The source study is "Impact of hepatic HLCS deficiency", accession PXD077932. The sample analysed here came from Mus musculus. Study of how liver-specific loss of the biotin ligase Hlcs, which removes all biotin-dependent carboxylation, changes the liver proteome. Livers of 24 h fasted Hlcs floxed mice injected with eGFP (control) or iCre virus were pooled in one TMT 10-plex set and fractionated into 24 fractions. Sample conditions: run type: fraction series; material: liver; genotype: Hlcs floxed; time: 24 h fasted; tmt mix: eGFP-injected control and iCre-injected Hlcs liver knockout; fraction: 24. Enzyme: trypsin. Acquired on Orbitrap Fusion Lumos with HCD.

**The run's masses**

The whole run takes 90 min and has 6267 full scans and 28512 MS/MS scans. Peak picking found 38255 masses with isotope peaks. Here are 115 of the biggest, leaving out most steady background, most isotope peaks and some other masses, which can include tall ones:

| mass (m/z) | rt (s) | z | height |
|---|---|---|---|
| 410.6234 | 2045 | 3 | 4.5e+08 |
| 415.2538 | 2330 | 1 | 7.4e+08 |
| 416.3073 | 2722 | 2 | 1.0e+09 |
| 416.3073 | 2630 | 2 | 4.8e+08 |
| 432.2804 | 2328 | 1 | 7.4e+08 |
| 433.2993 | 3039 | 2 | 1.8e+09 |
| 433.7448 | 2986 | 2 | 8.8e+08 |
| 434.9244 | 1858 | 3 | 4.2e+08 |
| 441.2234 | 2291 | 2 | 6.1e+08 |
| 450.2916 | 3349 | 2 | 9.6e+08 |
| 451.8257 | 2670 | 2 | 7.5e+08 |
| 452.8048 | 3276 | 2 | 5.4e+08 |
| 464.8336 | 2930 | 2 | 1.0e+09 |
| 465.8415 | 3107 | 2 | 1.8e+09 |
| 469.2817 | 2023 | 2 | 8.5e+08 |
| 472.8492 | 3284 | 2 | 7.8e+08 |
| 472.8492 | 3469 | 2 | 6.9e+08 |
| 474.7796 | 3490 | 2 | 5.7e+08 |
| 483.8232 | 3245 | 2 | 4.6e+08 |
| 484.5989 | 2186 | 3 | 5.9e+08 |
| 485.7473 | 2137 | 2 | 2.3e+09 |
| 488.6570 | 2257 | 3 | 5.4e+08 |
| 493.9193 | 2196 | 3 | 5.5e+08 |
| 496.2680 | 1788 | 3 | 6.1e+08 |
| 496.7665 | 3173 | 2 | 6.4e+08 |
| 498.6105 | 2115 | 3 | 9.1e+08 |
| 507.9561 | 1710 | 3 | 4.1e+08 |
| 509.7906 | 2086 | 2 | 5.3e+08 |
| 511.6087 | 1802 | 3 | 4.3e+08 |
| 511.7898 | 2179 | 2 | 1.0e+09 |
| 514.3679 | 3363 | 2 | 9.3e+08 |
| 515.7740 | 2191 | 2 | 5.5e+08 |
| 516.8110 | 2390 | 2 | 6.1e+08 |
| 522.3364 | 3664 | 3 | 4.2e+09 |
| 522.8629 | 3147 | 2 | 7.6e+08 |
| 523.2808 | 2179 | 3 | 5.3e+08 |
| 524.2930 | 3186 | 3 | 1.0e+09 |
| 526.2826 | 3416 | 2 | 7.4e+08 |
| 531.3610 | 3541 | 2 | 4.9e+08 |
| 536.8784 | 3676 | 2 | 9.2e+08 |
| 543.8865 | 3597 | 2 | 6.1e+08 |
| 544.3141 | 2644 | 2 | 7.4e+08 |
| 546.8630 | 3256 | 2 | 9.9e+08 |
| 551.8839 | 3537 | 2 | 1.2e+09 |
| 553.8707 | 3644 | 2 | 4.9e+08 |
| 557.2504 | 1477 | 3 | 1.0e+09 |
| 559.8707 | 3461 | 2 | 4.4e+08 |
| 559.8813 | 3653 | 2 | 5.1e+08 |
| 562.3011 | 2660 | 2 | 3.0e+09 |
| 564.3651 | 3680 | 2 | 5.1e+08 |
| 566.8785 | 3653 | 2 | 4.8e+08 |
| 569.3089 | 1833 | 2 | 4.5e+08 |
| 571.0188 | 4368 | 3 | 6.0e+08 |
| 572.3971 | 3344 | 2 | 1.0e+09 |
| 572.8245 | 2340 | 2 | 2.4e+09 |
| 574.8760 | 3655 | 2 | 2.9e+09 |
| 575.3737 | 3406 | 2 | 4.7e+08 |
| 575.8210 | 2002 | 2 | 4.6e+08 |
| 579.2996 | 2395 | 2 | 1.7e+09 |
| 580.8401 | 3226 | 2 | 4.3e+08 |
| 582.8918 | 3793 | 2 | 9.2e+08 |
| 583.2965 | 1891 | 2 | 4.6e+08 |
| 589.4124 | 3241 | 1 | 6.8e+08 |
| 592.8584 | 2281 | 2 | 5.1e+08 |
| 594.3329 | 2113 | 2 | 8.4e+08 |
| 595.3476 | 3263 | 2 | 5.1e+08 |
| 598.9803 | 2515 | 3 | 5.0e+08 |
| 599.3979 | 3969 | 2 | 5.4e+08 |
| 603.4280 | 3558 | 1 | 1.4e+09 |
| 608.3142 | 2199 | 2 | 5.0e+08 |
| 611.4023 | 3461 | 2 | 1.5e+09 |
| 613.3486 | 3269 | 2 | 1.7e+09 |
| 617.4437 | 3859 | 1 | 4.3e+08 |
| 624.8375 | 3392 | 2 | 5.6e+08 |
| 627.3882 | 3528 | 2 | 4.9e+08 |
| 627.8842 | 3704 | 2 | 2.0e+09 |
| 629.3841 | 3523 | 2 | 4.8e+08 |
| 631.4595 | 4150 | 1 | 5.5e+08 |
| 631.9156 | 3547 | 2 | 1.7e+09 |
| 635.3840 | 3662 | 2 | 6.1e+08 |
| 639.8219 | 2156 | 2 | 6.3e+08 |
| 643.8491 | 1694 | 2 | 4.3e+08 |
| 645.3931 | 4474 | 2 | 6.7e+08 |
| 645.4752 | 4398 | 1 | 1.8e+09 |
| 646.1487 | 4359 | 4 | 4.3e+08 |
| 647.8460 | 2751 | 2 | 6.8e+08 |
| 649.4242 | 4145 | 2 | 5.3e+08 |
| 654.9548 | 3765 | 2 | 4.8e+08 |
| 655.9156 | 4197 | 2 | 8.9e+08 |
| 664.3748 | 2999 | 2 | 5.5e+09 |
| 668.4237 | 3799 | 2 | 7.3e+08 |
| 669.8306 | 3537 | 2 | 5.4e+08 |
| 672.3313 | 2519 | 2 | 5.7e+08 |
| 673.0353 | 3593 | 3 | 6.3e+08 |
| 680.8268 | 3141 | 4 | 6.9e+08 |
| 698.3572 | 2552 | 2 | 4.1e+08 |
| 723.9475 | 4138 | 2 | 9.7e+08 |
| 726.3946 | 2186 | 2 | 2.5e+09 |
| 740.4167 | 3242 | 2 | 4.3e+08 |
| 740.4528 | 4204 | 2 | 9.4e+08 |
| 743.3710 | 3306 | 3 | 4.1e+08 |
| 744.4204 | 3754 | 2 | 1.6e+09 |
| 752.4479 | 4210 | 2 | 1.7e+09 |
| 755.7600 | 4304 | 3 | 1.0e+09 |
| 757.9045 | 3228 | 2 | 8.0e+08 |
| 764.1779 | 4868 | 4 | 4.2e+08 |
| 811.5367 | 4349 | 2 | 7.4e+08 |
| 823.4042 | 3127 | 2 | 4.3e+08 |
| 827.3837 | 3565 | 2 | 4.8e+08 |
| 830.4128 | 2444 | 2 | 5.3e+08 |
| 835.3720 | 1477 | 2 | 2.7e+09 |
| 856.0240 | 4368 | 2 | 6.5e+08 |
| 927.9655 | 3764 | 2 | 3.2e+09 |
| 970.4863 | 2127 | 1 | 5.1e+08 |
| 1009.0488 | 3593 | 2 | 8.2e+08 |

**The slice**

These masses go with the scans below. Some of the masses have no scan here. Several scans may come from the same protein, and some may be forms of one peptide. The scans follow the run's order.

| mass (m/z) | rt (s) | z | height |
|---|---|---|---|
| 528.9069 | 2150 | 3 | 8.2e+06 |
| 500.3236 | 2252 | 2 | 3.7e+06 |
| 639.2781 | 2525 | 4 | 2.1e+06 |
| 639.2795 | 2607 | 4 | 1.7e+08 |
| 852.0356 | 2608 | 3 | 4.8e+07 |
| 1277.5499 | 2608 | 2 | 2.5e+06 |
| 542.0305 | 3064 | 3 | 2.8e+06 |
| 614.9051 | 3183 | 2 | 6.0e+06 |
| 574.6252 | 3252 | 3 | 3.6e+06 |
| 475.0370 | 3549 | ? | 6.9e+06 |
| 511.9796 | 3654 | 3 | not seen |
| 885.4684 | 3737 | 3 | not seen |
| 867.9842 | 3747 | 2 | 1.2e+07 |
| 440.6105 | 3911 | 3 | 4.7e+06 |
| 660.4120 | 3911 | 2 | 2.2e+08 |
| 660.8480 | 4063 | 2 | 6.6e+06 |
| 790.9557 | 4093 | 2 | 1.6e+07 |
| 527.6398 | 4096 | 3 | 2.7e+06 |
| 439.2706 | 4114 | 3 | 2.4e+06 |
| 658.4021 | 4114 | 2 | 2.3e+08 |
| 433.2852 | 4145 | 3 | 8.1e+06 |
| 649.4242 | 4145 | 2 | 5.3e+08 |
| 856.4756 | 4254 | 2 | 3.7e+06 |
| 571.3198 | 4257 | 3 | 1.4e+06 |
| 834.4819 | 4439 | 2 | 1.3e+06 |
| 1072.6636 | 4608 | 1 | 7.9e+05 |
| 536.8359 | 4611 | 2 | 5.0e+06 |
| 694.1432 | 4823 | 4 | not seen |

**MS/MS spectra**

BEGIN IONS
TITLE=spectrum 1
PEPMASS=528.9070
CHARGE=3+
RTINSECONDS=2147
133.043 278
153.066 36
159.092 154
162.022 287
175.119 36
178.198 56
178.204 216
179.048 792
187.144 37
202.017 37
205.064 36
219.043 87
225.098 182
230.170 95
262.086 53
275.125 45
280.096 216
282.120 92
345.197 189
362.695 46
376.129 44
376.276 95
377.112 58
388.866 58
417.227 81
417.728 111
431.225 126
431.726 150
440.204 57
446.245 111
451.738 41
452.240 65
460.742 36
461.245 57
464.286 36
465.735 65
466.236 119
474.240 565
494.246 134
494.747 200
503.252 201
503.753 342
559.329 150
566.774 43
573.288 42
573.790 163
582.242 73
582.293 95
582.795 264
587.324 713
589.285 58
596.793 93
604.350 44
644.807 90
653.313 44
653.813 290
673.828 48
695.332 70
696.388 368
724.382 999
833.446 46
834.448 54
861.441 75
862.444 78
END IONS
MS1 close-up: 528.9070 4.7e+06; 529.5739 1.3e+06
Ions assigned: immonium C(cam) (133.04), immonium W (159.09), y1 (179.05), internal HS (225.10), whole tag (230.17), y2-H2O (262.09), internal HH (275.13), y2 (280.10), internal HSG (282.12), b1 (345.20), b4++ (362.70), y3-H2O (376.13), y3-NH3 (377.11), b5++ (431.23), a2 (446.25), b6-H2O++ (465.74), b2 (474.24), b7-H2O++ (494.25), b7++ (503.25), a3 (559.33), b3 (587.32), b9++ (653.31), a4 (696.39), b4 (724.38), a5 (833.45), b5 (861.44), b5 isotope (862.44)
First choice: [TMT6plex]-DELHHSGWNTC[Carbamidomethyl]
Posterior probability: 99%
From: Selenium-binding protein 2 (Selenbp2, Q63836) (or a close relative)

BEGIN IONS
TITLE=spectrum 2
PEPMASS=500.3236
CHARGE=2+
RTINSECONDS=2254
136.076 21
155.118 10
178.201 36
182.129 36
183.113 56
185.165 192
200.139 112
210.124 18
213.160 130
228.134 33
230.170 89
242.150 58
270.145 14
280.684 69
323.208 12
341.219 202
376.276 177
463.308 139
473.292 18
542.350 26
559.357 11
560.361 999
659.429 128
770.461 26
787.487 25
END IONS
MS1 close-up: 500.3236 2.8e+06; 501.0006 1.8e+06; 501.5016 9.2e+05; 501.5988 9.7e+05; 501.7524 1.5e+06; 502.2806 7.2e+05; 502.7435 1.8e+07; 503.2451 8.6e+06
Ions assigned: a2 (185.17), internal QV-CO (200.14), b2 (213.16), internal QV (228.13), whole tag (230.17), internal IQ (242.15), b3-H2O (323.21), b3 (341.22), y1 (376.28), y2 (463.31), y3-H2O (542.35), y3 (560.36), y4 (659.43), y5-NH3 (770.46), y5 (787.49)
First choice: VIQVPSK[TMT6plex]
Posterior probability: 99%
From: Selenium-binding protein 2 (Selenbp2, Q63836) (or a close relative)

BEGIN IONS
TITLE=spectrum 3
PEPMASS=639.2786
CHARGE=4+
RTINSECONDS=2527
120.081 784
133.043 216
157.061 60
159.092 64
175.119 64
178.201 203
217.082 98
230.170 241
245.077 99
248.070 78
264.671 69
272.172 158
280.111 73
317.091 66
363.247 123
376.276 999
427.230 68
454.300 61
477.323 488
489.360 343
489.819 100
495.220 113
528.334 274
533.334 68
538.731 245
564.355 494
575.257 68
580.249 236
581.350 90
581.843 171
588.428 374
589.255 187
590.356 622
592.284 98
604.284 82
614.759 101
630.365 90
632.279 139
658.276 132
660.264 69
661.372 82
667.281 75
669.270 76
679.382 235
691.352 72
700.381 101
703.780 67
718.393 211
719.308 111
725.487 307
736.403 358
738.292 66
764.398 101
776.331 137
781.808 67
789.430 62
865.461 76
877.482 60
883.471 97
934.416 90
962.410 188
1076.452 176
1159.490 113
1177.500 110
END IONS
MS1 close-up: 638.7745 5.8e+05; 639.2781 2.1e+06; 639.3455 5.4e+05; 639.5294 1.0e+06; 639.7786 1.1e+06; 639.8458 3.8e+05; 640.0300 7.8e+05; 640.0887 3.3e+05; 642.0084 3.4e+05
Ions assigned: immonium F (120.08), immonium C(cam) (133.04), immonium W (159.09), a2 (217.08), whole tag (230.17), b2 (245.08), internal C[Carbamidomethyl]S (248.07), y1 (376.28), y2 (477.32), b4 (495.22), b9++ (538.73), y3 (564.36), b10-H2O++ (580.25), b10++ (589.26), a5 (604.28), b5 (632.28), b11-H2O++ (660.26), y4-H2O (661.37), b11++ (669.27), y4 (679.38), b12-H2O++ (703.78), y5-H2O (718.39), b6 (719.31), y5 (736.40), b7 (776.33), y6-H2O (865.46), y6 (883.47), a8 (934.42), b8 (962.41), b9 (1076.45), b10-H2O (1159.49), b10 (1177.50)
First choice: DELHHSGWNTC[Carbamidomethyl]SSC[Carbamidomethyl]FGDSTK[TMT6plex]
Posterior probability: 99%
From: Selenium-binding protein 2 (Selenbp2, Q63836) (or a close relative)

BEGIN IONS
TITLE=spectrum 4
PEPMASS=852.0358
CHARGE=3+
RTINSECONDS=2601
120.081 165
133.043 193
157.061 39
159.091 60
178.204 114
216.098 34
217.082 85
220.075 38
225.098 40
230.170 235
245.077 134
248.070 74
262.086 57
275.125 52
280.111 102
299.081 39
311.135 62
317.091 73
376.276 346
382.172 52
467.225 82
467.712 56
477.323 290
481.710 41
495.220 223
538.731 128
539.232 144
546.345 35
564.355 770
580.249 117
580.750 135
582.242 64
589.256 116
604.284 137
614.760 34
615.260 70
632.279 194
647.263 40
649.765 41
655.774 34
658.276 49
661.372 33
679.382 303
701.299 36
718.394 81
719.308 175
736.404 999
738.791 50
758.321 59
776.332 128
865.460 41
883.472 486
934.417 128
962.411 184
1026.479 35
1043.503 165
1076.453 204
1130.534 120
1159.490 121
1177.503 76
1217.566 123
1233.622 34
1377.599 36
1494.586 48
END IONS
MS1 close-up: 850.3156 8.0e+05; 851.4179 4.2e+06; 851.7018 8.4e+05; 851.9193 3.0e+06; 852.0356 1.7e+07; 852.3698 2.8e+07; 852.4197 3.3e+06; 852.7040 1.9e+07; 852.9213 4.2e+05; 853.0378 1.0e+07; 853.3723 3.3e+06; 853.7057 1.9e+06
Same neutral mass as scan 3, at another charge. Shared peaks include that scan's b10, b10++, y1, y2, y3, y4, y5 and y6.
Ions assigned: immonium F (120.08), immonium C(cam) (133.04), immonium W (159.09), internal NT (216.10), a2 (217.08), internal C[Carbamidomethyl]S-CO (220.08), internal HS (225.10), whole tag (230.17), b2 (245.08), internal C[Carbamidomethyl]S (248.07), internal TC[Carbamidomethyl] (262.09), internal HH (275.13), y1 (376.28), a4 (467.23), y2 (477.32), b8++ (481.71), b4 (495.22), b9++ (538.73), b9++ isotope (539.23), y3-H2O (546.35), y3 (564.36), b10-H2O++ (580.25), b10-H2O++ isotope (580.75), b10++ (589.26), a5 (604.28), b5 (632.28), y4-H2O (661.37), y4 (679.38), b6-H2O (701.30), y5-H2O (718.39), b6 (719.31), y5 (736.40), b7-H2O (758.32), b7 (776.33), y6-H2O (865.46), y6 (883.47), a8 (934.42), b8 (962.41), y7-NH3 (1026.48), y7 (1043.50), b9 (1076.45), y8 (1130.53), b10-H2O (1159.49), b10 (1177.50), y9 (1217.57), y10 (1377.60)
First choice: DELHHSGWNTC[Carbamidomethyl]SSC[Carbamidomethyl]FGDSTK[TMT6plex]
Posterior probability: 99%
From: Selenium-binding protein 2 (Selenbp2, Q63836) (or a close relative)

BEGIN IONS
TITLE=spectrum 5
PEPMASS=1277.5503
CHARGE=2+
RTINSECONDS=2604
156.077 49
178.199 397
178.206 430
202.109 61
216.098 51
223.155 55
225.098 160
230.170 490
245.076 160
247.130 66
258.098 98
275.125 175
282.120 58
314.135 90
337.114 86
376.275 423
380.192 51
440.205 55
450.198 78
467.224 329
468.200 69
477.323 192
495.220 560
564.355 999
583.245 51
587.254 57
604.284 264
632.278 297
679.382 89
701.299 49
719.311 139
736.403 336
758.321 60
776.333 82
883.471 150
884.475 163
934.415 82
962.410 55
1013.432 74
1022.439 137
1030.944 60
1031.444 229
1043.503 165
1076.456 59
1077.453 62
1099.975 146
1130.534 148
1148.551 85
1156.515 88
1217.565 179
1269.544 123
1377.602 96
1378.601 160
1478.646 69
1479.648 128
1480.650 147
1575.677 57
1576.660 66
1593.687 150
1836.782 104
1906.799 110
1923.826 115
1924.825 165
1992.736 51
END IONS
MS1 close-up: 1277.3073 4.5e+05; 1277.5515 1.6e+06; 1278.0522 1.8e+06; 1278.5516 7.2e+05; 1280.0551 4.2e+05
The same neutral mass as scan 4, in a different charge state and at about the same time. The peaks in common include scan 4's y3, y4, y5, y6, y7, y8, y9 and y10.
Ions assigned: internal NT (216.10), internal HS (225.10), whole tag (230.17), b2 (245.08), internal HH-CO (247.13), internal HH (275.13), internal HSG (282.12), y1 (376.28), internal ELH (380.19), a4 (467.22), internal HSGW (468.20), y2 (477.32), b4 (495.22), y3 (564.36), a5 (604.28), b5 (632.28), y4 (679.38), b6-H2O (701.30), b6 (719.31), y5 (736.40), b7-H2O (758.32), b7 (776.33), y6 (883.47), y6 isotope (884.48), a8 (934.42), b8 (962.41), y7 (1043.50), b9 (1076.46), b9 isotope (1077.45), y8 (1130.53), y9 (1217.57), y10 (1377.60), y10 isotope (1378.60), y11 (1478.65)
First choice: DELHHSGWNTC[Carbamidomethyl]SSC[Carbamidomethyl]FGDSTK[TMT6plex]
Posterior probability: 99%
From: Selenium-binding protein 2 (Selenbp2, Q63836) (or a close relative)

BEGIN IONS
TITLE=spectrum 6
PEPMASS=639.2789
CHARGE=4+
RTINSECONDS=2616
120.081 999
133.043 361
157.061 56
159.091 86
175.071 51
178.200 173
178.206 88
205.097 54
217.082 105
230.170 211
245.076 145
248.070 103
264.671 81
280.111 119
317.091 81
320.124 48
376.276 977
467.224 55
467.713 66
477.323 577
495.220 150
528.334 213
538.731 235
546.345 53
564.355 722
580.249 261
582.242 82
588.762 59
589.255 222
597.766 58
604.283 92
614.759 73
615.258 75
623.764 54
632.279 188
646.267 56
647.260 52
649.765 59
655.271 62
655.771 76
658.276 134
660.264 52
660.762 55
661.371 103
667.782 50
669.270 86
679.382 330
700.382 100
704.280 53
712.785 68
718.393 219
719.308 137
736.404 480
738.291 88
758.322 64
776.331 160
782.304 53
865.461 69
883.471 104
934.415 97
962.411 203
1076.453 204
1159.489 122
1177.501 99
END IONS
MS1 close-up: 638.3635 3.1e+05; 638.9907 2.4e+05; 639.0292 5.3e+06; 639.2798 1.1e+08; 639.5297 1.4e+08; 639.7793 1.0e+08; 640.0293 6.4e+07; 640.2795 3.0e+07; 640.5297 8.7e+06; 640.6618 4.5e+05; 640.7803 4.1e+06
The same neutral mass as scan 5, at another charge and at about the same time. Recurring here: scan 5's b8, b9, y1, y2, y3, y4, y5 and y6.
Ions assigned: immonium F (120.08), immonium C(cam) (133.04), internal SS-H2O (157.06), immonium W (159.09), internal SS (175.07), internal FG (205.10), a2 (217.08), whole tag (230.17), b2 (245.08), internal C[Carbamidomethyl]S (248.07), internal FGD (320.12), y1 (376.28), a4 (467.22), y2 (477.32), b4 (495.22), b9++ (538.73), y3-H2O (546.35), y3 (564.36), b10-H2O++ (580.25), b10++ (589.26), a5 (604.28), b5 (632.28), b11-H2O++ (660.26), b11-NH3++ (660.76), y4-H2O (661.37), b11++ (669.27), y4 (679.38), b12++ (712.79), y5-H2O (718.39), b6 (719.31), y5 (736.40), b7-H2O (758.32), b7 (776.33), y6-H2O (865.46), y6 (883.47), a8 (934.42), b8 (962.41), b9 (1076.45), b10-H2O (1159.49), b10 (1177.50)
First choice: DELHHSGWNTC[Carbamidomethyl]SSC[Carbamidomethyl]FGDSTK[TMT6plex]
Posterior probability: 99%
From: Selenium-binding protein 2 (Selenbp2, Q63836) (or a close relative)

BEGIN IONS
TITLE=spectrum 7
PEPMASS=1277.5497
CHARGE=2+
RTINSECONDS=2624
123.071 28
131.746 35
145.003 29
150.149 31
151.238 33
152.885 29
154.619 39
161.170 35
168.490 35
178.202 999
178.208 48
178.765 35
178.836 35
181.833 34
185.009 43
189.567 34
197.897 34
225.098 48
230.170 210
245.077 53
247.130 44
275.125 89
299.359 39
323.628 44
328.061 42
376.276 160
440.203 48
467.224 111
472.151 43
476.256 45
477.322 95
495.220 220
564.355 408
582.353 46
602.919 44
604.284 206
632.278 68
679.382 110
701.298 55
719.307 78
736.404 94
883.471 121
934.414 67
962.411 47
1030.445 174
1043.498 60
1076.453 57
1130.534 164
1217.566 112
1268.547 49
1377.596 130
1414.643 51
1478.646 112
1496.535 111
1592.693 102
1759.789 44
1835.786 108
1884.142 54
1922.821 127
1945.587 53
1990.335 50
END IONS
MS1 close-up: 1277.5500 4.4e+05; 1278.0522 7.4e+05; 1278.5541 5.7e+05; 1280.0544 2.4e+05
The same neutral mass as scan 3, in a different charge state, but 2 min later. The peaks in common include that scan's b8, b9, y1, y2, y3, y4, y5 and y6.
Ions assigned: internal HS (225.10), whole tag (230.17), b2 (245.08), internal HH-CO (247.13), internal HH (275.13), y1 (376.28), a4 (467.22), y2 (477.32), b4 (495.22), y3 (564.36), a5 (604.28), b5 (632.28), y4 (679.38), b6-H2O (701.30), b6 (719.31), y5 (736.40), y6 (883.47), a8 (934.41), b8 (962.41), y16++ (1030.45), y7 (1043.50), b9 (1076.45), y8 (1130.53), y9 (1217.57), parent-H2O++ (1268.55), y10 (1377.60), y11 (1478.65), y12 (1592.69), y14 (1835.79), y15 (1922.82)
First choice: DELHHSGWNTC[Carbamidomethyl]SSC[Carbamidomethyl]FGDSTK[TMT6plex]
Posterior probability: 99%
From: Selenium-binding protein 2 (Selenbp2, Q63836) (or a close relative)

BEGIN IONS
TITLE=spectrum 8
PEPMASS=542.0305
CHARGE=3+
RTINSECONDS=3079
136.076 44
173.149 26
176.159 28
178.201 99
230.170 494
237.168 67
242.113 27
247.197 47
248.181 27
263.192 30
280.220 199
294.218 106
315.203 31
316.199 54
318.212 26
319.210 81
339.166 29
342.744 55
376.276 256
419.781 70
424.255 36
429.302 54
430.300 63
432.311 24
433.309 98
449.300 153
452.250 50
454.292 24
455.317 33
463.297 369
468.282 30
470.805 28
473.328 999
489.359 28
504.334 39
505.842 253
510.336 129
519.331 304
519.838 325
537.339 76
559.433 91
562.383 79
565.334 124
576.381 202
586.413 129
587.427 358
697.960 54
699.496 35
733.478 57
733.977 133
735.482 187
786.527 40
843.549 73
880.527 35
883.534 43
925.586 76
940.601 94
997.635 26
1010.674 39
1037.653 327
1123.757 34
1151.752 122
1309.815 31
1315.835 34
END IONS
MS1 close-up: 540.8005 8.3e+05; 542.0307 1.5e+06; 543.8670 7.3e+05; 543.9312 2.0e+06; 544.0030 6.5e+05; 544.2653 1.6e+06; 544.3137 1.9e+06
Ions assigned: whole tag (230.17), y2++ (237.17), internal PGS (242.11), b1++ (294.22), internal PPGS (339.17), b2++ (342.74), y1 (376.28), b4++ (419.78), internal PPGSL (452.25), b5-H2O++ (454.29), y2-H2O (455.32), b5++ (463.30), internal PGSLL (468.28), y7++ (470.81), y2 (473.33), y8++ (519.33), b6++ (519.84), a1 (559.43), internal PPGSLL (565.33), b7++ (576.38), y3 (586.41), b1 (587.43), y4 (699.50), y5 (786.53), y6 (843.55), b5 (925.59), y7 (940.60), y8 (1037.65), a7 (1123.76), b7 (1151.75)
First choice: [TMT6plex]-K[TMT6plex]PPGSLLPK[TMT6plex]
Posterior probability: 99%
From: Acyl-CoA dehydrogenase family member 11 (Acad11, Q80XL6)

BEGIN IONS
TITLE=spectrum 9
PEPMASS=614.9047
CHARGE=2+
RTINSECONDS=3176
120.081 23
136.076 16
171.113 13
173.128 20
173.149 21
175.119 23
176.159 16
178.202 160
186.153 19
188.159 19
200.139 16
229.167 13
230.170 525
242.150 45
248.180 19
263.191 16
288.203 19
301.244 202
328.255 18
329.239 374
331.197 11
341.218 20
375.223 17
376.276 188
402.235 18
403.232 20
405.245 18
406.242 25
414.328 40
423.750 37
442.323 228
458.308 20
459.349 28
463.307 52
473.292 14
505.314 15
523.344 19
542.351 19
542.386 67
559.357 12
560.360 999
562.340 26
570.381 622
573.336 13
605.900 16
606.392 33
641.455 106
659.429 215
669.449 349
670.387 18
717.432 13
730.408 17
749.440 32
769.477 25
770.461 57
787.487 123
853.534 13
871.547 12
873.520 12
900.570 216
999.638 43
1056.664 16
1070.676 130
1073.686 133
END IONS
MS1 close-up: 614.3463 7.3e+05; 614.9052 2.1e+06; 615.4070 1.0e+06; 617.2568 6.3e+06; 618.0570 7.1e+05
Compared with scan 2, the neutral mass is about 229.16 Da heavier. The peaks in common include that scan's y1, y2, y3, y4 and y5. Shifted by that mass: that scan's b2 to 442.32, b3 to 570.38.
Ions assigned: whole tag (230.17), internal IQ (242.15), a1 (301.24), b1 (329.24), internal IQV (341.22), y1 (376.28), a2 (414.33), b2 (442.32), y2 (463.31), y3-H2O (542.35), a3 (542.39), y3 (560.36), b3 (570.38), parent-H2O++ (605.90), parent-NH3++ (606.39), a4 (641.46), y4 (659.43), b4 (669.45), y5-H2O (769.48), y5-NH3 (770.46), y5 (787.49), b6 (853.53), y6 (900.57)
First choice: [TMT6plex]-VIQVPSK[TMT6plex]
Posterior probability: 99%
From: Selenium-binding protein 2 (Selenbp2, Q63836) (or a close relative)

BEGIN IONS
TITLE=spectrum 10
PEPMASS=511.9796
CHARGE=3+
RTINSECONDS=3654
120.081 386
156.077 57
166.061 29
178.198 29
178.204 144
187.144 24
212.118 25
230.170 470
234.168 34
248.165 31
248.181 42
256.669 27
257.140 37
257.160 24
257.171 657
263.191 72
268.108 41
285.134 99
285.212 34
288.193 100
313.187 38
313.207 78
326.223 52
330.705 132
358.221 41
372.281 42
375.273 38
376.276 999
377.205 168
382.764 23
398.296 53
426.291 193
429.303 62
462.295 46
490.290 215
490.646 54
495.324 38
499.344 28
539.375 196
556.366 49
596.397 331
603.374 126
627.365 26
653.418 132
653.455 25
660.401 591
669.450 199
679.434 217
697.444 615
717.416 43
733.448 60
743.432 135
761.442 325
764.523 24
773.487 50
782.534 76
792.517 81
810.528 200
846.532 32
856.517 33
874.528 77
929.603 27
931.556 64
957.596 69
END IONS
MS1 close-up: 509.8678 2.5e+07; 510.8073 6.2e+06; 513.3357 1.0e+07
Ions assigned: immonium F (120.08), whole tag (230.17), internal FH-CO (257.14), y2++ (257.17), internal FH (285.13), y3++ (330.71), y1 (376.28), b1 (377.21), b2-CH4SO (426.29), a2 (462.30), b2 (490.29), parent-CH4SO+++ (490.65), y2-H2O (495.32), b3-CH4SO (539.38), b4-CH4SO (596.40), b3 (603.37), b4 (660.40), b5-CH4SO (697.44), a5 (733.45), b5-H2O (743.43), b5 (761.44), y4 (773.49), b6-CH4SO (810.53), a6 (846.53), b6-H2O (856.52), b6 (874.53), y6 (931.56), b7-CH4SO (957.60)
First choice: [TMT6plex]-M[Oxidation]LIGTIFHK[TMT6plex]
Posterior probability: 99%
From: Serum paraoxonase/lactonase 3 (Pon3, Q62087)

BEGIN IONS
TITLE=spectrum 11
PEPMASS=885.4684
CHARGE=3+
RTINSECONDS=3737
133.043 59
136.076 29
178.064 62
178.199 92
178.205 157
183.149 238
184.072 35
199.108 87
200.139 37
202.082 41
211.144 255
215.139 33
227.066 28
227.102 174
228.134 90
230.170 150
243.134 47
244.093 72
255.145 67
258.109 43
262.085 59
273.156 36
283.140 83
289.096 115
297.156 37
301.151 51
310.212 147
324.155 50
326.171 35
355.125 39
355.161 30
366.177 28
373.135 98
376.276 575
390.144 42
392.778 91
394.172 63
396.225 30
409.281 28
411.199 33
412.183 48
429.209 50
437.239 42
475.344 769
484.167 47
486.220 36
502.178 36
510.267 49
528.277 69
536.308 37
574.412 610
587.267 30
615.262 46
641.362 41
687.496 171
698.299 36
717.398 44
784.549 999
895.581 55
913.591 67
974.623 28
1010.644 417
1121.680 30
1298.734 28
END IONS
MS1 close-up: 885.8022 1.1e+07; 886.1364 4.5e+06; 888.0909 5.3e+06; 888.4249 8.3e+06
Ions assigned: immonium C(cam) (133.04), internal PL-CO (183.15), b3-H2O (184.07), internal PE-CO (199.11), internal VQ-CO (200.14), b3 (202.08), internal PL (211.14), internal LT (215.14), internal PE (227.10), internal VQ (228.13), whole tag (230.17), internal LE (243.13), internal DQ (244.09), internal QE (258.11), internal TC[Carbamidomethyl] (262.09), a4 (273.16), b4-H2O (283.14), internal C[Carbamidomethyl]Q (289.10), b4 (301.15), internal PLV (310.21), internal PEP (324.16), internal EDQ-H2O (355.13), internal QPE (355.16), internal EDQ (373.14), y1 (376.28), internal TC[Carbamidomethyl]Q (390.14), y5++ (392.78), internal PLVV (409.28), b5-H2O (411.20), b5-NH3 (412.18), b5 (429.21), internal PEPL (437.24), y2 (475.34), internal LEDQ (486.22), internal EDQE (502.18), b6-H2O (510.27), b6 (528.28), internal PEPLV (536.31), y3 (574.41), b7 (641.36), y4 (687.50), y5 (784.55), y6-H2O (895.58), y6 (913.59), y7 (1010.64), y8-NH3 (1121.68), y9 (1298.73)
First choice: GGSVQVLEDQELTC[Carbamidomethyl]QPEPLVVK[TMT6plex]
Posterior probability: 99%
From: Selenium-binding protein 2 (Selenbp2, Q63836) (or a close relative)

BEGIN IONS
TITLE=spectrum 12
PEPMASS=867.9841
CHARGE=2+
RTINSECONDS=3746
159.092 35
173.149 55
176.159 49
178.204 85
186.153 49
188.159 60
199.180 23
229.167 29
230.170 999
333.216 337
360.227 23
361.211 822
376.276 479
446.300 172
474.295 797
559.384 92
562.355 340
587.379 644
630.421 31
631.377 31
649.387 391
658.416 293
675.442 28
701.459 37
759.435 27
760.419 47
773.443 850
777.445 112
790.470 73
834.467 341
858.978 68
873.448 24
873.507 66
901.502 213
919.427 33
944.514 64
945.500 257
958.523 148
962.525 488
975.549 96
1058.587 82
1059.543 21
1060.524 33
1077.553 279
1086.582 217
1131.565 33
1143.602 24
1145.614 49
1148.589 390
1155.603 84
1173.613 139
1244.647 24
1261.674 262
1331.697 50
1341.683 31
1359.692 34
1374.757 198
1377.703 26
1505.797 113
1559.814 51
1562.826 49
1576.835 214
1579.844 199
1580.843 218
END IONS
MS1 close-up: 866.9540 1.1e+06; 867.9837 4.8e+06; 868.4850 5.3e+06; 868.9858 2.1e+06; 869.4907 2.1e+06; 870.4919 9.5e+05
Ions assigned: immonium W (159.09), whole tag (230.17), a1 (333.22), b1 (361.21), y1 (376.28), a2 (446.30), b2 (474.30), a3 (559.38), y2 (562.36), b3 (587.38), a4 (630.42), y3-H2O (631.38), y3 (649.39), b4 (658.42), y4-H2O (759.44), y4-NH3 (760.42), b5 (773.44), y4 (777.45), y5 (834.47), parent-H2O++ (858.98), a6 (873.51), b6 (901.50), y6-H2O (944.51), y6-NH3 (945.50), b7 (958.52), y6 (962.53), a8 (1058.59), y7-H2O (1059.54), y7-NH3 (1060.52), y7 (1077.55), b8 (1086.58), y8-NH3 (1131.57), a9 (1145.61), y8 (1148.59), b9-H2O (1155.60), b9 (1173.61), y9-NH3 (1244.65), y9 (1261.67), a10 (1331.70), b10-H2O (1341.68), b10 (1359.69), y10 (1374.76)
First choice: [TMT6plex]-MLLADQGQSWK[TMT6plex]
Posterior probability: 99%
From: Glutathione S-transferase P 1 (Gstp1, P19157) (or a close relative)

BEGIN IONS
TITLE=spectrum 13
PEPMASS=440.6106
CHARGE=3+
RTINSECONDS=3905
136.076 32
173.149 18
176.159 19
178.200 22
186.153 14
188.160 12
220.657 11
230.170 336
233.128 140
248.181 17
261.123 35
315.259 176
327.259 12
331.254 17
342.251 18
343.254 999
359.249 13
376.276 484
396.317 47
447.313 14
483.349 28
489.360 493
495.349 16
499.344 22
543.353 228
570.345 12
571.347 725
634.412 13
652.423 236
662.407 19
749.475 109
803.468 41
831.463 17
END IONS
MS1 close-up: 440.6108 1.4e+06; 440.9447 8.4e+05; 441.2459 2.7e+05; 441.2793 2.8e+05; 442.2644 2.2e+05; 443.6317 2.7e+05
Ions assigned: immonium Y (136.08), whole tag (230.17), internal PY-CO (233.13), internal PY (261.12), a1 (315.26), b1 (343.25), y1-NH3 (359.25), y1 (376.28), y2 (489.36), a3 (543.35), b3 (571.35), y3-H2O (634.41), y3 (652.42), y4 (749.48), a5 (803.47), b5 (831.46)
First choice: [TMT6plex]-LPMPYLK[TMT6plex]
Posterior probability: 99%
From: Selenium-binding protein 2 (Selenbp2, Q63836) (or a close relative)

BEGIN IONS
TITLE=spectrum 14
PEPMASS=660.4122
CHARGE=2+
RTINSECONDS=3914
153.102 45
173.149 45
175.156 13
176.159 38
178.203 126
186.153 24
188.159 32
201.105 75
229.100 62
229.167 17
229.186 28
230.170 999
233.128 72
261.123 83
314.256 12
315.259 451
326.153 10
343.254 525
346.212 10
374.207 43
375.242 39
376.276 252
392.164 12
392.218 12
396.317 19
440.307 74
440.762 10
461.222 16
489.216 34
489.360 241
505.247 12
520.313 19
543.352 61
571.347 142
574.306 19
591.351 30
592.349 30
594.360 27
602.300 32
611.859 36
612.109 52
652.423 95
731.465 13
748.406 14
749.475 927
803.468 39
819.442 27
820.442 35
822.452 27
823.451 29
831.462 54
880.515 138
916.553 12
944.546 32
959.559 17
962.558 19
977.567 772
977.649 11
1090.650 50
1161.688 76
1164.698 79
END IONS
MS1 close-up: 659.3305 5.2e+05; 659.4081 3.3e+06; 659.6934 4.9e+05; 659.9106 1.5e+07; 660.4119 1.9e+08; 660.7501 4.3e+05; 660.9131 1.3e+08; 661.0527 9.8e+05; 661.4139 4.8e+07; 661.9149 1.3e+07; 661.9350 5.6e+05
The same neutral mass as scan 13, in a different charge state and at about the same time. The peaks in common include scan 13's b1, b3, b5, y1, y2, y3 and y4.
Ions assigned: internal PM-CO (201.11), internal PM (229.10), whole tag (230.17), internal PY-CO (233.13), internal PY (261.12), a1 (315.26), internal PMP (326.15), b1 (343.25), internal PYL (374.21), y4++ (375.24), y1 (376.28), internal MPY (392.16), b2 (440.31), y5++ (440.76), internal PMPY (489.22), y2 (489.36), internal MPYL (505.25), a3 (543.35), b3 (571.35), internal PMPYL (602.30), y3 (652.42), y4-H2O (731.47), y4 (749.48), a5 (803.47), b5 (831.46), y5 (880.52), a6 (916.55), b6 (944.55), y6 (977.57)
First choice: [TMT6plex]-LPMPYLK[TMT6plex]
Posterior probability: 99%
From: Selenium-binding protein 2 (Selenbp2, Q63836) (or a close relative)

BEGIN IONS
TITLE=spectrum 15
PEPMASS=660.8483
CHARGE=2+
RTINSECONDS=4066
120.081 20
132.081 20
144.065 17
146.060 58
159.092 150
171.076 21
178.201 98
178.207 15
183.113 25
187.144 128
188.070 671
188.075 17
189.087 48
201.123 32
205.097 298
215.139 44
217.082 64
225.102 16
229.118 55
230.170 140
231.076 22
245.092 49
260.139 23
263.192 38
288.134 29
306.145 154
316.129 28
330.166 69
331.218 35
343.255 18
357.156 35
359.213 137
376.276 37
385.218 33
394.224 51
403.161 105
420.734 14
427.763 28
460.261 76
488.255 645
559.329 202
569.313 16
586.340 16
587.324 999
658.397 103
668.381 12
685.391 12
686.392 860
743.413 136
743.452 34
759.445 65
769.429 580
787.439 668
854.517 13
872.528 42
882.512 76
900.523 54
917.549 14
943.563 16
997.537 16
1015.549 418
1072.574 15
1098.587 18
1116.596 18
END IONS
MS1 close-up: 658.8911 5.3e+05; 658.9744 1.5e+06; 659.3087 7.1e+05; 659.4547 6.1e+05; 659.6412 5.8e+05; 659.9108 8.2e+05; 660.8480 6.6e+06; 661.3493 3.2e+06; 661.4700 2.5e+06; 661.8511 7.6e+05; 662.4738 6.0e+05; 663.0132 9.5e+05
Ions assigned: immonium W (159.09), internal VT-H2O (183.11), internal TI-CO (187.14), internal DT-CO (189.09), internal VT (201.12), y1 (205.10), internal TI (215.14), internal DT (217.08), internal EV (229.12), whole tag (230.17), y2-H2O (288.13), y2 (306.15), internal TID (330.17), a1 (331.22), b1 (359.21), y3-H2O (403.16), a2 (460.26), b2 (488.26), a3 (559.33), b3-H2O (569.31), b3 (587.32), a4 (658.40), b4-H2O (668.38), b4 (686.39), a5 (759.45), b5-H2O (769.43), b5 (787.44), a6 (872.53), b6-H2O (882.51), b6 (900.52), b7-H2O (997.54), b7 (1015.55), b8-H2O (1098.59), b8 (1116.60)
First choice: [TMT6plex]-EEVVTIDTW
Posterior probability: 99%
From: Glutathione S-transferase P 1 (Gstp1, P19157) (or a close relative)

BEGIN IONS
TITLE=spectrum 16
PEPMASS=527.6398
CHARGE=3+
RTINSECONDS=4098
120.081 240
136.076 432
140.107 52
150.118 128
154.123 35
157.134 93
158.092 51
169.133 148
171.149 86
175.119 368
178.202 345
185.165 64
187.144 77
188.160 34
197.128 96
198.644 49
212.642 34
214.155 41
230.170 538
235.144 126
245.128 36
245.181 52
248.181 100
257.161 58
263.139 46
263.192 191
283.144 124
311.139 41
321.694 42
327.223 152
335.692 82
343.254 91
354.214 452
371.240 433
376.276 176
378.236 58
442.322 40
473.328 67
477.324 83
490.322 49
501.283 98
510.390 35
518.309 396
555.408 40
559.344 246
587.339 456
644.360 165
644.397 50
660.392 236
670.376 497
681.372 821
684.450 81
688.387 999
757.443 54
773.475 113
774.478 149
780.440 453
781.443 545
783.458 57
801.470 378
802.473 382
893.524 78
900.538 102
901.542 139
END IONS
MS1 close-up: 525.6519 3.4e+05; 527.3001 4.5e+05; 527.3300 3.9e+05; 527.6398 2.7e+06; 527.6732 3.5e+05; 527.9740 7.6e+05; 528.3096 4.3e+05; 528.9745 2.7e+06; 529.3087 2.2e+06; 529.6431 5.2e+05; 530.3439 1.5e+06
Ions assigned: immonium F (120.08), immonium Y (136.08), y1-NH3 (158.09), internal PV-CO (169.13), y1 (175.12), internal PV (197.13), whole tag (230.17), internal VY-CO (235.14), internal FP (245.13), y2-NH3 (257.16), internal VY (263.14), internal YF-CO (283.14), internal YF (311.14), b1 (327.22), y3-NH3 (354.21), y3 (371.24), y4-NH3 (501.28), y4 (518.31), a3 (559.34), b3 (587.34), a4 (660.39), b4-H2O (670.38), y5 (681.37), b4 (688.39), a5 (773.48), y6 (780.44), b5-H2O (783.46), b5 (801.47), b5 isotope (802.47), y7 (893.52), b6 (900.54)
First choice: [TMT6plex]-PPYTIVYFPVR
Posterior probability: 99%
From: Glutathione S-transferase P 1 (Gstp1, P19157)

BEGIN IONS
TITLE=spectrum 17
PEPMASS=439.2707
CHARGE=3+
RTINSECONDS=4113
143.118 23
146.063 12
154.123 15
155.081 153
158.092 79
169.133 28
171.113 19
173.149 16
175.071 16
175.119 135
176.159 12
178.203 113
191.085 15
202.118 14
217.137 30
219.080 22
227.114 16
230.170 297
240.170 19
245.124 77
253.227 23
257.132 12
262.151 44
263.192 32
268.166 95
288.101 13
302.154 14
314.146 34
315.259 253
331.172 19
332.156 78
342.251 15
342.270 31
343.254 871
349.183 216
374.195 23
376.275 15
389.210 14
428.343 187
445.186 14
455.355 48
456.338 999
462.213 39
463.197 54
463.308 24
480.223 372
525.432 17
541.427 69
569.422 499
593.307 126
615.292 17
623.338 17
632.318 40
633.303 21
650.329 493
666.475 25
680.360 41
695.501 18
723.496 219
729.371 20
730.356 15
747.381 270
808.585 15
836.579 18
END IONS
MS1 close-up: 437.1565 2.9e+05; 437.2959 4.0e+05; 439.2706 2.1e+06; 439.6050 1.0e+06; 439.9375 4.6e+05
Ions assigned: internal GL-CO (143.12), internal PG (155.08), y1-NH3 (158.09), internal GL (171.11), internal SS (175.07), y1 (175.12), internal MS-CO (191.09), internal MS (219.08), whole tag (230.17), y2-NH3 (245.12), y2 (262.15), internal LPG (268.17), internal GLM (302.15), a1 (315.26), y3-H2O (331.17), y3-NH3 (332.16), b1 (343.25), y3 (349.18), y7++ (374.20), a2 (428.34), b2 (456.34), y4-H2O (462.21), y4-NH3 (463.20), y4 (480.22), a3 (541.43), b3 (569.42), y5 (593.31), y6-H2O (632.32), y6-NH3 (633.30), y6 (650.33), b4 (666.48), a5 (695.50), b5 (723.50), y7-H2O (729.37), y7-NH3 (730.36), y7 (747.38), a6 (808.59), b6 (836.58)
First choice: [TMT6plex]-LILPGLMSSR
Posterior probability: 99%
From: a variant or close relative of Selenium-binding protein 2 (Selenbp2, Q63836)

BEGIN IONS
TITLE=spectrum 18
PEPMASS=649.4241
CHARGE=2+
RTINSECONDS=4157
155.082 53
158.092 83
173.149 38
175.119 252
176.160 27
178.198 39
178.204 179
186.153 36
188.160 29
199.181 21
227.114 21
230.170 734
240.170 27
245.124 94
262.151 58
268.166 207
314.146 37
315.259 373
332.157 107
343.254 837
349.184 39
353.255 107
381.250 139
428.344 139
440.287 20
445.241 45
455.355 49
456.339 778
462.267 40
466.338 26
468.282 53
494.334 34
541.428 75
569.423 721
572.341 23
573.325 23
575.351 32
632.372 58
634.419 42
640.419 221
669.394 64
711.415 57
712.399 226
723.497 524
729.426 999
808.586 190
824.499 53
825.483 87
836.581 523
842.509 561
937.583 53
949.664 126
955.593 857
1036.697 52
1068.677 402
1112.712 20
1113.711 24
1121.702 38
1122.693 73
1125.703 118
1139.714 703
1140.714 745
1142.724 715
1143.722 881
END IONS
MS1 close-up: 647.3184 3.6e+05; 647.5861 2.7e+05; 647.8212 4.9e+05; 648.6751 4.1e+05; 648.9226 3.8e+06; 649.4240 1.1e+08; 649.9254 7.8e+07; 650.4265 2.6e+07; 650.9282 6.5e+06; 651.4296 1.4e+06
Ions assigned: internal PG (155.08), y1-NH3 (158.09), y1 (175.12), whole tag (230.17), y2-NH3 (245.12), y2 (262.15), internal LPG (268.17), a1 (315.26), y3-NH3 (332.16), b1 (343.25), y3 (349.18), internal ILPG (381.25), a2 (428.34), y4-NH3 (445.24), b2 (456.34), y4 (462.27), internal PGLIS (468.28), a3 (541.43), b3 (569.42), y5 (575.35), y6 (632.37), parent-H2O++ (640.42), y7-H2O (711.42), y7-NH3 (712.40), b5 (723.50), y7 (729.43), a6 (808.59), y8-H2O (824.50), y8-NH3 (825.48), b6 (836.58), y8 (842.51), y9-H2O (937.58), b7 (949.66), y9 (955.59), b8 (1036.70)
First choice: [TMT6plex]-LILPGLISSR
Posterior probability: 99%
From: Selenium-binding protein 2 (Selenbp2, Q63836) (or a close relative)

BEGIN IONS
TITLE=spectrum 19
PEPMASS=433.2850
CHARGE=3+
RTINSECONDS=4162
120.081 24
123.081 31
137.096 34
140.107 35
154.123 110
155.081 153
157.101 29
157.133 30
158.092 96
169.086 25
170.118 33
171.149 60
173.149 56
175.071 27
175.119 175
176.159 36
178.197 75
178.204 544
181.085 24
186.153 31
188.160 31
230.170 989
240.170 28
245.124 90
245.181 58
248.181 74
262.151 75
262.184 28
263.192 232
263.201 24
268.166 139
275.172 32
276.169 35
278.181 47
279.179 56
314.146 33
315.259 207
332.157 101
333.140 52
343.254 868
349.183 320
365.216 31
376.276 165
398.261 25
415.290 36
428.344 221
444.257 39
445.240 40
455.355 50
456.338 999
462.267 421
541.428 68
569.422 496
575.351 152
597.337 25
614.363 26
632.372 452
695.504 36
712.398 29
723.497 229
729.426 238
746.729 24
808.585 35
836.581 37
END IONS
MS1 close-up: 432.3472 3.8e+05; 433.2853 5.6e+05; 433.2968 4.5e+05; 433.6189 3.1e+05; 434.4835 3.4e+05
Same neutral mass as scan 18, at another charge and at about the same time. The peaks in common include that scan's b6, y1, y2, y3, y4, y5, y6 and y7.
Ions assigned: internal PG (155.08), y1-NH3 (158.09), internal SS (175.07), y1 (175.12), whole tag (230.17), y2-NH3 (245.12), y2 (262.15), internal LPG (268.17), a1 (315.26), y3-NH3 (332.16), b1 (343.25), y3 (349.18), y7++ (365.22), a2 (428.34), y4-H2O (444.26), y4-NH3 (445.24), b2 (456.34), y4 (462.27), a3 (541.43), b3 (569.42), y5 (575.35), y6-H2O (614.36), y6 (632.37), a5 (695.50), y7-NH3 (712.40), b5 (723.50), y7 (729.43), a6 (808.59), b6 (836.58)
First choice: [TMT6plex]-LILPGLISSR
Posterior probability: 99%
From: Selenium-binding protein 2 (Selenbp2, Q63836) (or a close relative)

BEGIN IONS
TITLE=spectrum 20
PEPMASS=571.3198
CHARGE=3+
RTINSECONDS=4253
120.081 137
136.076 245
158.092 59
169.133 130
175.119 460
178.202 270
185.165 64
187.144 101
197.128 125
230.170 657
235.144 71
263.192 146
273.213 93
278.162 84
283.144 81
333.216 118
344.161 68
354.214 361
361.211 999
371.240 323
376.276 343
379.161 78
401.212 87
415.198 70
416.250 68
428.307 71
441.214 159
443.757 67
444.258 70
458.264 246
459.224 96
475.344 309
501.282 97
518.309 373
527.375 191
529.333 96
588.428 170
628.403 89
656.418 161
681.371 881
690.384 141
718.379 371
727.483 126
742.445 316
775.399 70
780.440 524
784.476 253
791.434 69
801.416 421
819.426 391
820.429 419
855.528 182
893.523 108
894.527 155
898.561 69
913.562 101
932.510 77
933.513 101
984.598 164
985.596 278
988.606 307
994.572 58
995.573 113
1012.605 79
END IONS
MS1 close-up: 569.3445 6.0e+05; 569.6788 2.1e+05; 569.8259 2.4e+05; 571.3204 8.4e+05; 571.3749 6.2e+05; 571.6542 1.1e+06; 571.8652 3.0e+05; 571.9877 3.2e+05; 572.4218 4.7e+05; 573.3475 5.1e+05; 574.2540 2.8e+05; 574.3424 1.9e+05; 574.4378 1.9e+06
Against scan 16, the neutral mass is about 131.04 Da heavier. The peaks in common include scan 16's y1, y3, y4, y5, y6 and y7. Shifted by that mass: scan 16's b1 to 458.26 (b2 here), b3 to 718.38 (b4 here), b4 to 819.43 (b5 here), b5 to 932.51 (b6 here).
Ions assigned: immonium F (120.08), immonium Y (136.08), y1-NH3 (158.09), internal PV-CO (169.13), y1 (175.12), internal PV (197.13), whole tag (230.17), a1 (333.22), y3-NH3 (354.21), b1 (361.21), y3 (371.24), b2 (458.26), internal PPYT (459.22), y4-NH3 (501.28), y4 (518.31), y5 (681.37), a4 (690.38), b4 (718.38), y6 (780.44), a5 (791.43), b5-H2O (801.42), b5 (819.43), y7 (893.52), b6 (932.51), y8 (994.57)
First choice: [TMT6plex]-MPPYTIVYFPVR
Posterior probability: 99%
From: Glutathione S-transferase P 1 (Gstp1, P19157)
Further peaks fit a co-eluting peptide: [TMT6plex]-VVVEQLNLLVK[TMT6plex] (3+, m/z 571.38): y1 (376.28), b2 (428.31), y2 (475.34), b3 (527.38), y3 (588.43), b4 (656.42), b5 (784.48)

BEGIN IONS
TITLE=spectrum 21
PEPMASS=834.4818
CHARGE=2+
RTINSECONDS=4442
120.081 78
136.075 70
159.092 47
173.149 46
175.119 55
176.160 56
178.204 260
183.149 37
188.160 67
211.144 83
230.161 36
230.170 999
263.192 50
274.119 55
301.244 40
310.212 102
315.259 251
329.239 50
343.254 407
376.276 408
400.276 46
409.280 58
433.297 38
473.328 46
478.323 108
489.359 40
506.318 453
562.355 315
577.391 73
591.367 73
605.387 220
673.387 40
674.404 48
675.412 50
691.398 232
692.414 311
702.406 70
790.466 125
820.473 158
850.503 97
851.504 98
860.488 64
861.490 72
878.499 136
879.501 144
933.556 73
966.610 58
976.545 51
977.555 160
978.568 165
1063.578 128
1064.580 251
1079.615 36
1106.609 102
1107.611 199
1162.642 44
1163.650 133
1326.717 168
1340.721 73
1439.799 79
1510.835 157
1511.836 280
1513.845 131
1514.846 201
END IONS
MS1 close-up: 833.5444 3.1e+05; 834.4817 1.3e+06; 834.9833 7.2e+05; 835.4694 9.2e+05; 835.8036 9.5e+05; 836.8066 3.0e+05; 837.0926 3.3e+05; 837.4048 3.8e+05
Ions assigned: immonium Y (136.08), immonium W (159.09), whole tag (230.17), internal SW (274.12), a1 (315.26), b1 (343.25), y1 (376.28), a2 (478.32), b2 (506.32), y2 (562.36), a3 (577.39), b3 (605.39), y3-H2O (673.39), b4-H2O (674.40), y3 (691.40), b4 (692.41), y4 (790.47), a5 (850.50), a5 isotope (851.50), b5-H2O (860.49), b5 (878.50), b5 isotope (879.50), y5 (976.55), y6 (1063.58), b7 (1106.61), y7 (1162.64)
First choice: [TMT6plex]-LYVSWVEWK[TMT6plex]
Posterior probability: 99%
From: Perilipin-2 (Plin2, P43883)

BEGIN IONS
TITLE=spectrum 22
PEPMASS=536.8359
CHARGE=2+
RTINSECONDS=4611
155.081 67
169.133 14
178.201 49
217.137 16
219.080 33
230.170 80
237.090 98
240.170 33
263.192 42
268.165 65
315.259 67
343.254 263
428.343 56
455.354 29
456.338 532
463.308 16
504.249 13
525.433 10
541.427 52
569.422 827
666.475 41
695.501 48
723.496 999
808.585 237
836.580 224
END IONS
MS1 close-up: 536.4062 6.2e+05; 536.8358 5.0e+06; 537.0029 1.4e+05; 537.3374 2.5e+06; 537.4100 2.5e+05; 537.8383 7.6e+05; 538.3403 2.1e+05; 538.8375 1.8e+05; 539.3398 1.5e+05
Relative to scan 17, the neutral mass is about 243.13 Da lighter. The peaks in common include that scan's b1, b2, b3, b4, b5 and b6. Shifted by that mass: that scan's y4 to 237.09 (y2 here), y7 to 504.25 (y5 here).
Ions assigned: internal PG (155.08), y2-H2O (219.08), whole tag (230.17), y2 (237.09), internal LPG (268.17), a1 (315.26), b1 (343.25), a2 (428.34), b2 (456.34), y5 (504.25), a3 (541.43), b3 (569.42), b4 (666.48), a5 (695.50), b5 (723.50), a6 (808.59), b6 (836.58)
First choice: [TMT6plex]-LILPGLMS
Posterior probability: 99%
From: a variant or close relative of Selenium-binding protein 2 (Selenbp2, Q63836)

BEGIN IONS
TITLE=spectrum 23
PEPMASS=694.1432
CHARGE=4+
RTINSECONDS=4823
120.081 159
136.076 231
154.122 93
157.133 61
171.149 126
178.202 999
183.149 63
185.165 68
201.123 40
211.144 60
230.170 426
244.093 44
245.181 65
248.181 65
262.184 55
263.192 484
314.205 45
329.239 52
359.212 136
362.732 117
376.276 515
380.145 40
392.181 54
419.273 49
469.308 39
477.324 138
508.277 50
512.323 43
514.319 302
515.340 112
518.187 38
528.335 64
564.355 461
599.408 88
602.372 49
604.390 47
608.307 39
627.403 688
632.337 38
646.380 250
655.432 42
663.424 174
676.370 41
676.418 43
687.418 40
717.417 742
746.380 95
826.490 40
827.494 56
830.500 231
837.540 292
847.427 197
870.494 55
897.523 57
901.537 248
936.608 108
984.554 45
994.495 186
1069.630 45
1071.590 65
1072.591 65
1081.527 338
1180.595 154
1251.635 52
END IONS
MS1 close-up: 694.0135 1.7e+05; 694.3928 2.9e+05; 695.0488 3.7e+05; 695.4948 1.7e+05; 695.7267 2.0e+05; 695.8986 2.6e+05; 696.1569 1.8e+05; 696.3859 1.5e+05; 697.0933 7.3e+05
Ions assigned: immonium Y (136.08), whole tag (230.17), b1 (329.24), y1 (376.28), internal TYD (380.15), internal YDL (392.18), y2 (477.32), b3 (514.32), y3 (564.36), a4 (599.41), b4 (627.40), y4 (663.42), y5 (826.49), y5 isotope (827.49), b6 (837.54), y6 (897.52), b7 (936.61), y7 (984.55), y8 (1071.59), y8 isotope (1072.59)
First choice: [TMT6plex]-VANLPLVSSTYDLVSSAYVSTK[TMT6plex] selected as M+1
Posterior probability: 99%
From: Perilipin-2 (Plin2, P43883)

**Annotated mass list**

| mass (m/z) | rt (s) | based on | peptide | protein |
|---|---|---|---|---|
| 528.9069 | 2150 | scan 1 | [TMT6plex]-DELHHSGWNTC[Carbamidomethyl] | Selenbp2 (or a close relative) |
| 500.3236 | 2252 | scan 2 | VIQVPSK[TMT6plex] | Selenbp2 (or a close relative) |
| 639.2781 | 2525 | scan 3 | DELHHSGWNTC[Carbamidomethyl]SSC[Carbamidomethyl]FGDSTK[TMT6plex] | Selenbp2 (or a close relative) |
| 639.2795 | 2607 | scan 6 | DELHHSGWNTC[Carbamidomethyl]SSC[Carbamidomethyl]FGDSTK[TMT6plex] | Selenbp2 (or a close relative) |
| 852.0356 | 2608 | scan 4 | DELHHSGWNTC[Carbamidomethyl]SSC[Carbamidomethyl]FGDSTK[TMT6plex] | Selenbp2 (or a close relative) |
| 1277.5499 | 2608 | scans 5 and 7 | DELHHSGWNTC[Carbamidomethyl]SSC[Carbamidomethyl]FGDSTK[TMT6plex] | Selenbp2 (or a close relative) |
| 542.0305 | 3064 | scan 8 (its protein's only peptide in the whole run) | [TMT6plex]-K[TMT6plex]PPGSLLPK[TMT6plex] | Acad11 (rests on one peptide) |
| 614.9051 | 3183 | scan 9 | [TMT6plex]-VIQVPSK[TMT6plex] | Selenbp2 (or a close relative) |
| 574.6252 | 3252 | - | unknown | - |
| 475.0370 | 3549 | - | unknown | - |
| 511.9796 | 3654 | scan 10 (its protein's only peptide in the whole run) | [TMT6plex]-M[Oxidation]LIGTIFHK[TMT6plex] | Pon3 (rests on one peptide) |
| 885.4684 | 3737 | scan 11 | GGSVQVLEDQELTC[Carbamidomethyl]QPEPLVVK[TMT6plex] | Selenbp2 (or a close relative) |
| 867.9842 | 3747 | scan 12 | [TMT6plex]-MLLADQGQSWK[TMT6plex] | Gstp1 (or a close relative) |
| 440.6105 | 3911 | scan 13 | [TMT6plex]-LPMPYLK[TMT6plex] | Selenbp2 (or a close relative) |
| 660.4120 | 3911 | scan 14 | [TMT6plex]-LPMPYLK[TMT6plex] | Selenbp2 (or a close relative) |
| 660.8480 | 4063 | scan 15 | [TMT6plex]-EEVVTIDTW | Gstp1 (or a close relative) |
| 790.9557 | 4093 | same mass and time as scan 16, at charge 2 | [TMT6plex]-PPYTIVYFPVR | Gstp1 |
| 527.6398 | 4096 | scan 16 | [TMT6plex]-PPYTIVYFPVR | Gstp1 |
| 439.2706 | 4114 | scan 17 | [TMT6plex]-LILPGLMSSR | a variant or close relative of Selenbp2 |
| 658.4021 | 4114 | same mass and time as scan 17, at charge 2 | [TMT6plex]-LILPGLMSSR | a variant or close relative of Selenbp2 |
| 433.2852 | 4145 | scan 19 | [TMT6plex]-LILPGLISSR | Selenbp2 (or a close relative) |
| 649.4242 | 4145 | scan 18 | [TMT6plex]-LILPGLISSR | Selenbp2 (or a close relative) |
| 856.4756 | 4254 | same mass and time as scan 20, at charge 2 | [TMT6plex]-MPPYTIVYFPVR | Gstp1 |
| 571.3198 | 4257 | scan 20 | [TMT6plex]-MPPYTIVYFPVR | Gstp1 |
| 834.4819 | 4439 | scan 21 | [TMT6plex]-LYVSWVEWK[TMT6plex] | Plin2 |
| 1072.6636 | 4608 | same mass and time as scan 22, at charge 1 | [TMT6plex]-LILPGLMS | a variant or close relative of Selenbp2 |
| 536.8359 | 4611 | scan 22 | [TMT6plex]-LILPGLMS | a variant or close relative of Selenbp2 |
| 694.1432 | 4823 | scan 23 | [TMT6plex]-VANLPLVSSTYDLVSSAYVSTK[TMT6plex] selected as M+1 | Plin2 |

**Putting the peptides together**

- Scans 1, 2, 3, 4, 5, 6, 7, 9, 11, 13, 14, 17, 18, 19 and 22: 8 peptides of Selenium-binding protein 2 (Selenbp2, Q63836) or of its close relatives.
- Scans 12, 15, 16 and 20: 4 peptides of Glutathione S-transferase P 1 (Gstp1, P19157). These scans cover residues 1-12 and 20-39 of its 210 residues. 2 of the peptides could also come from a close relative.
- Scans 21 and 23: 2 peptides of Perilipin-2 (Plin2, P43883). These scans cover residues 16-37 and 279-287 of its 425 residues.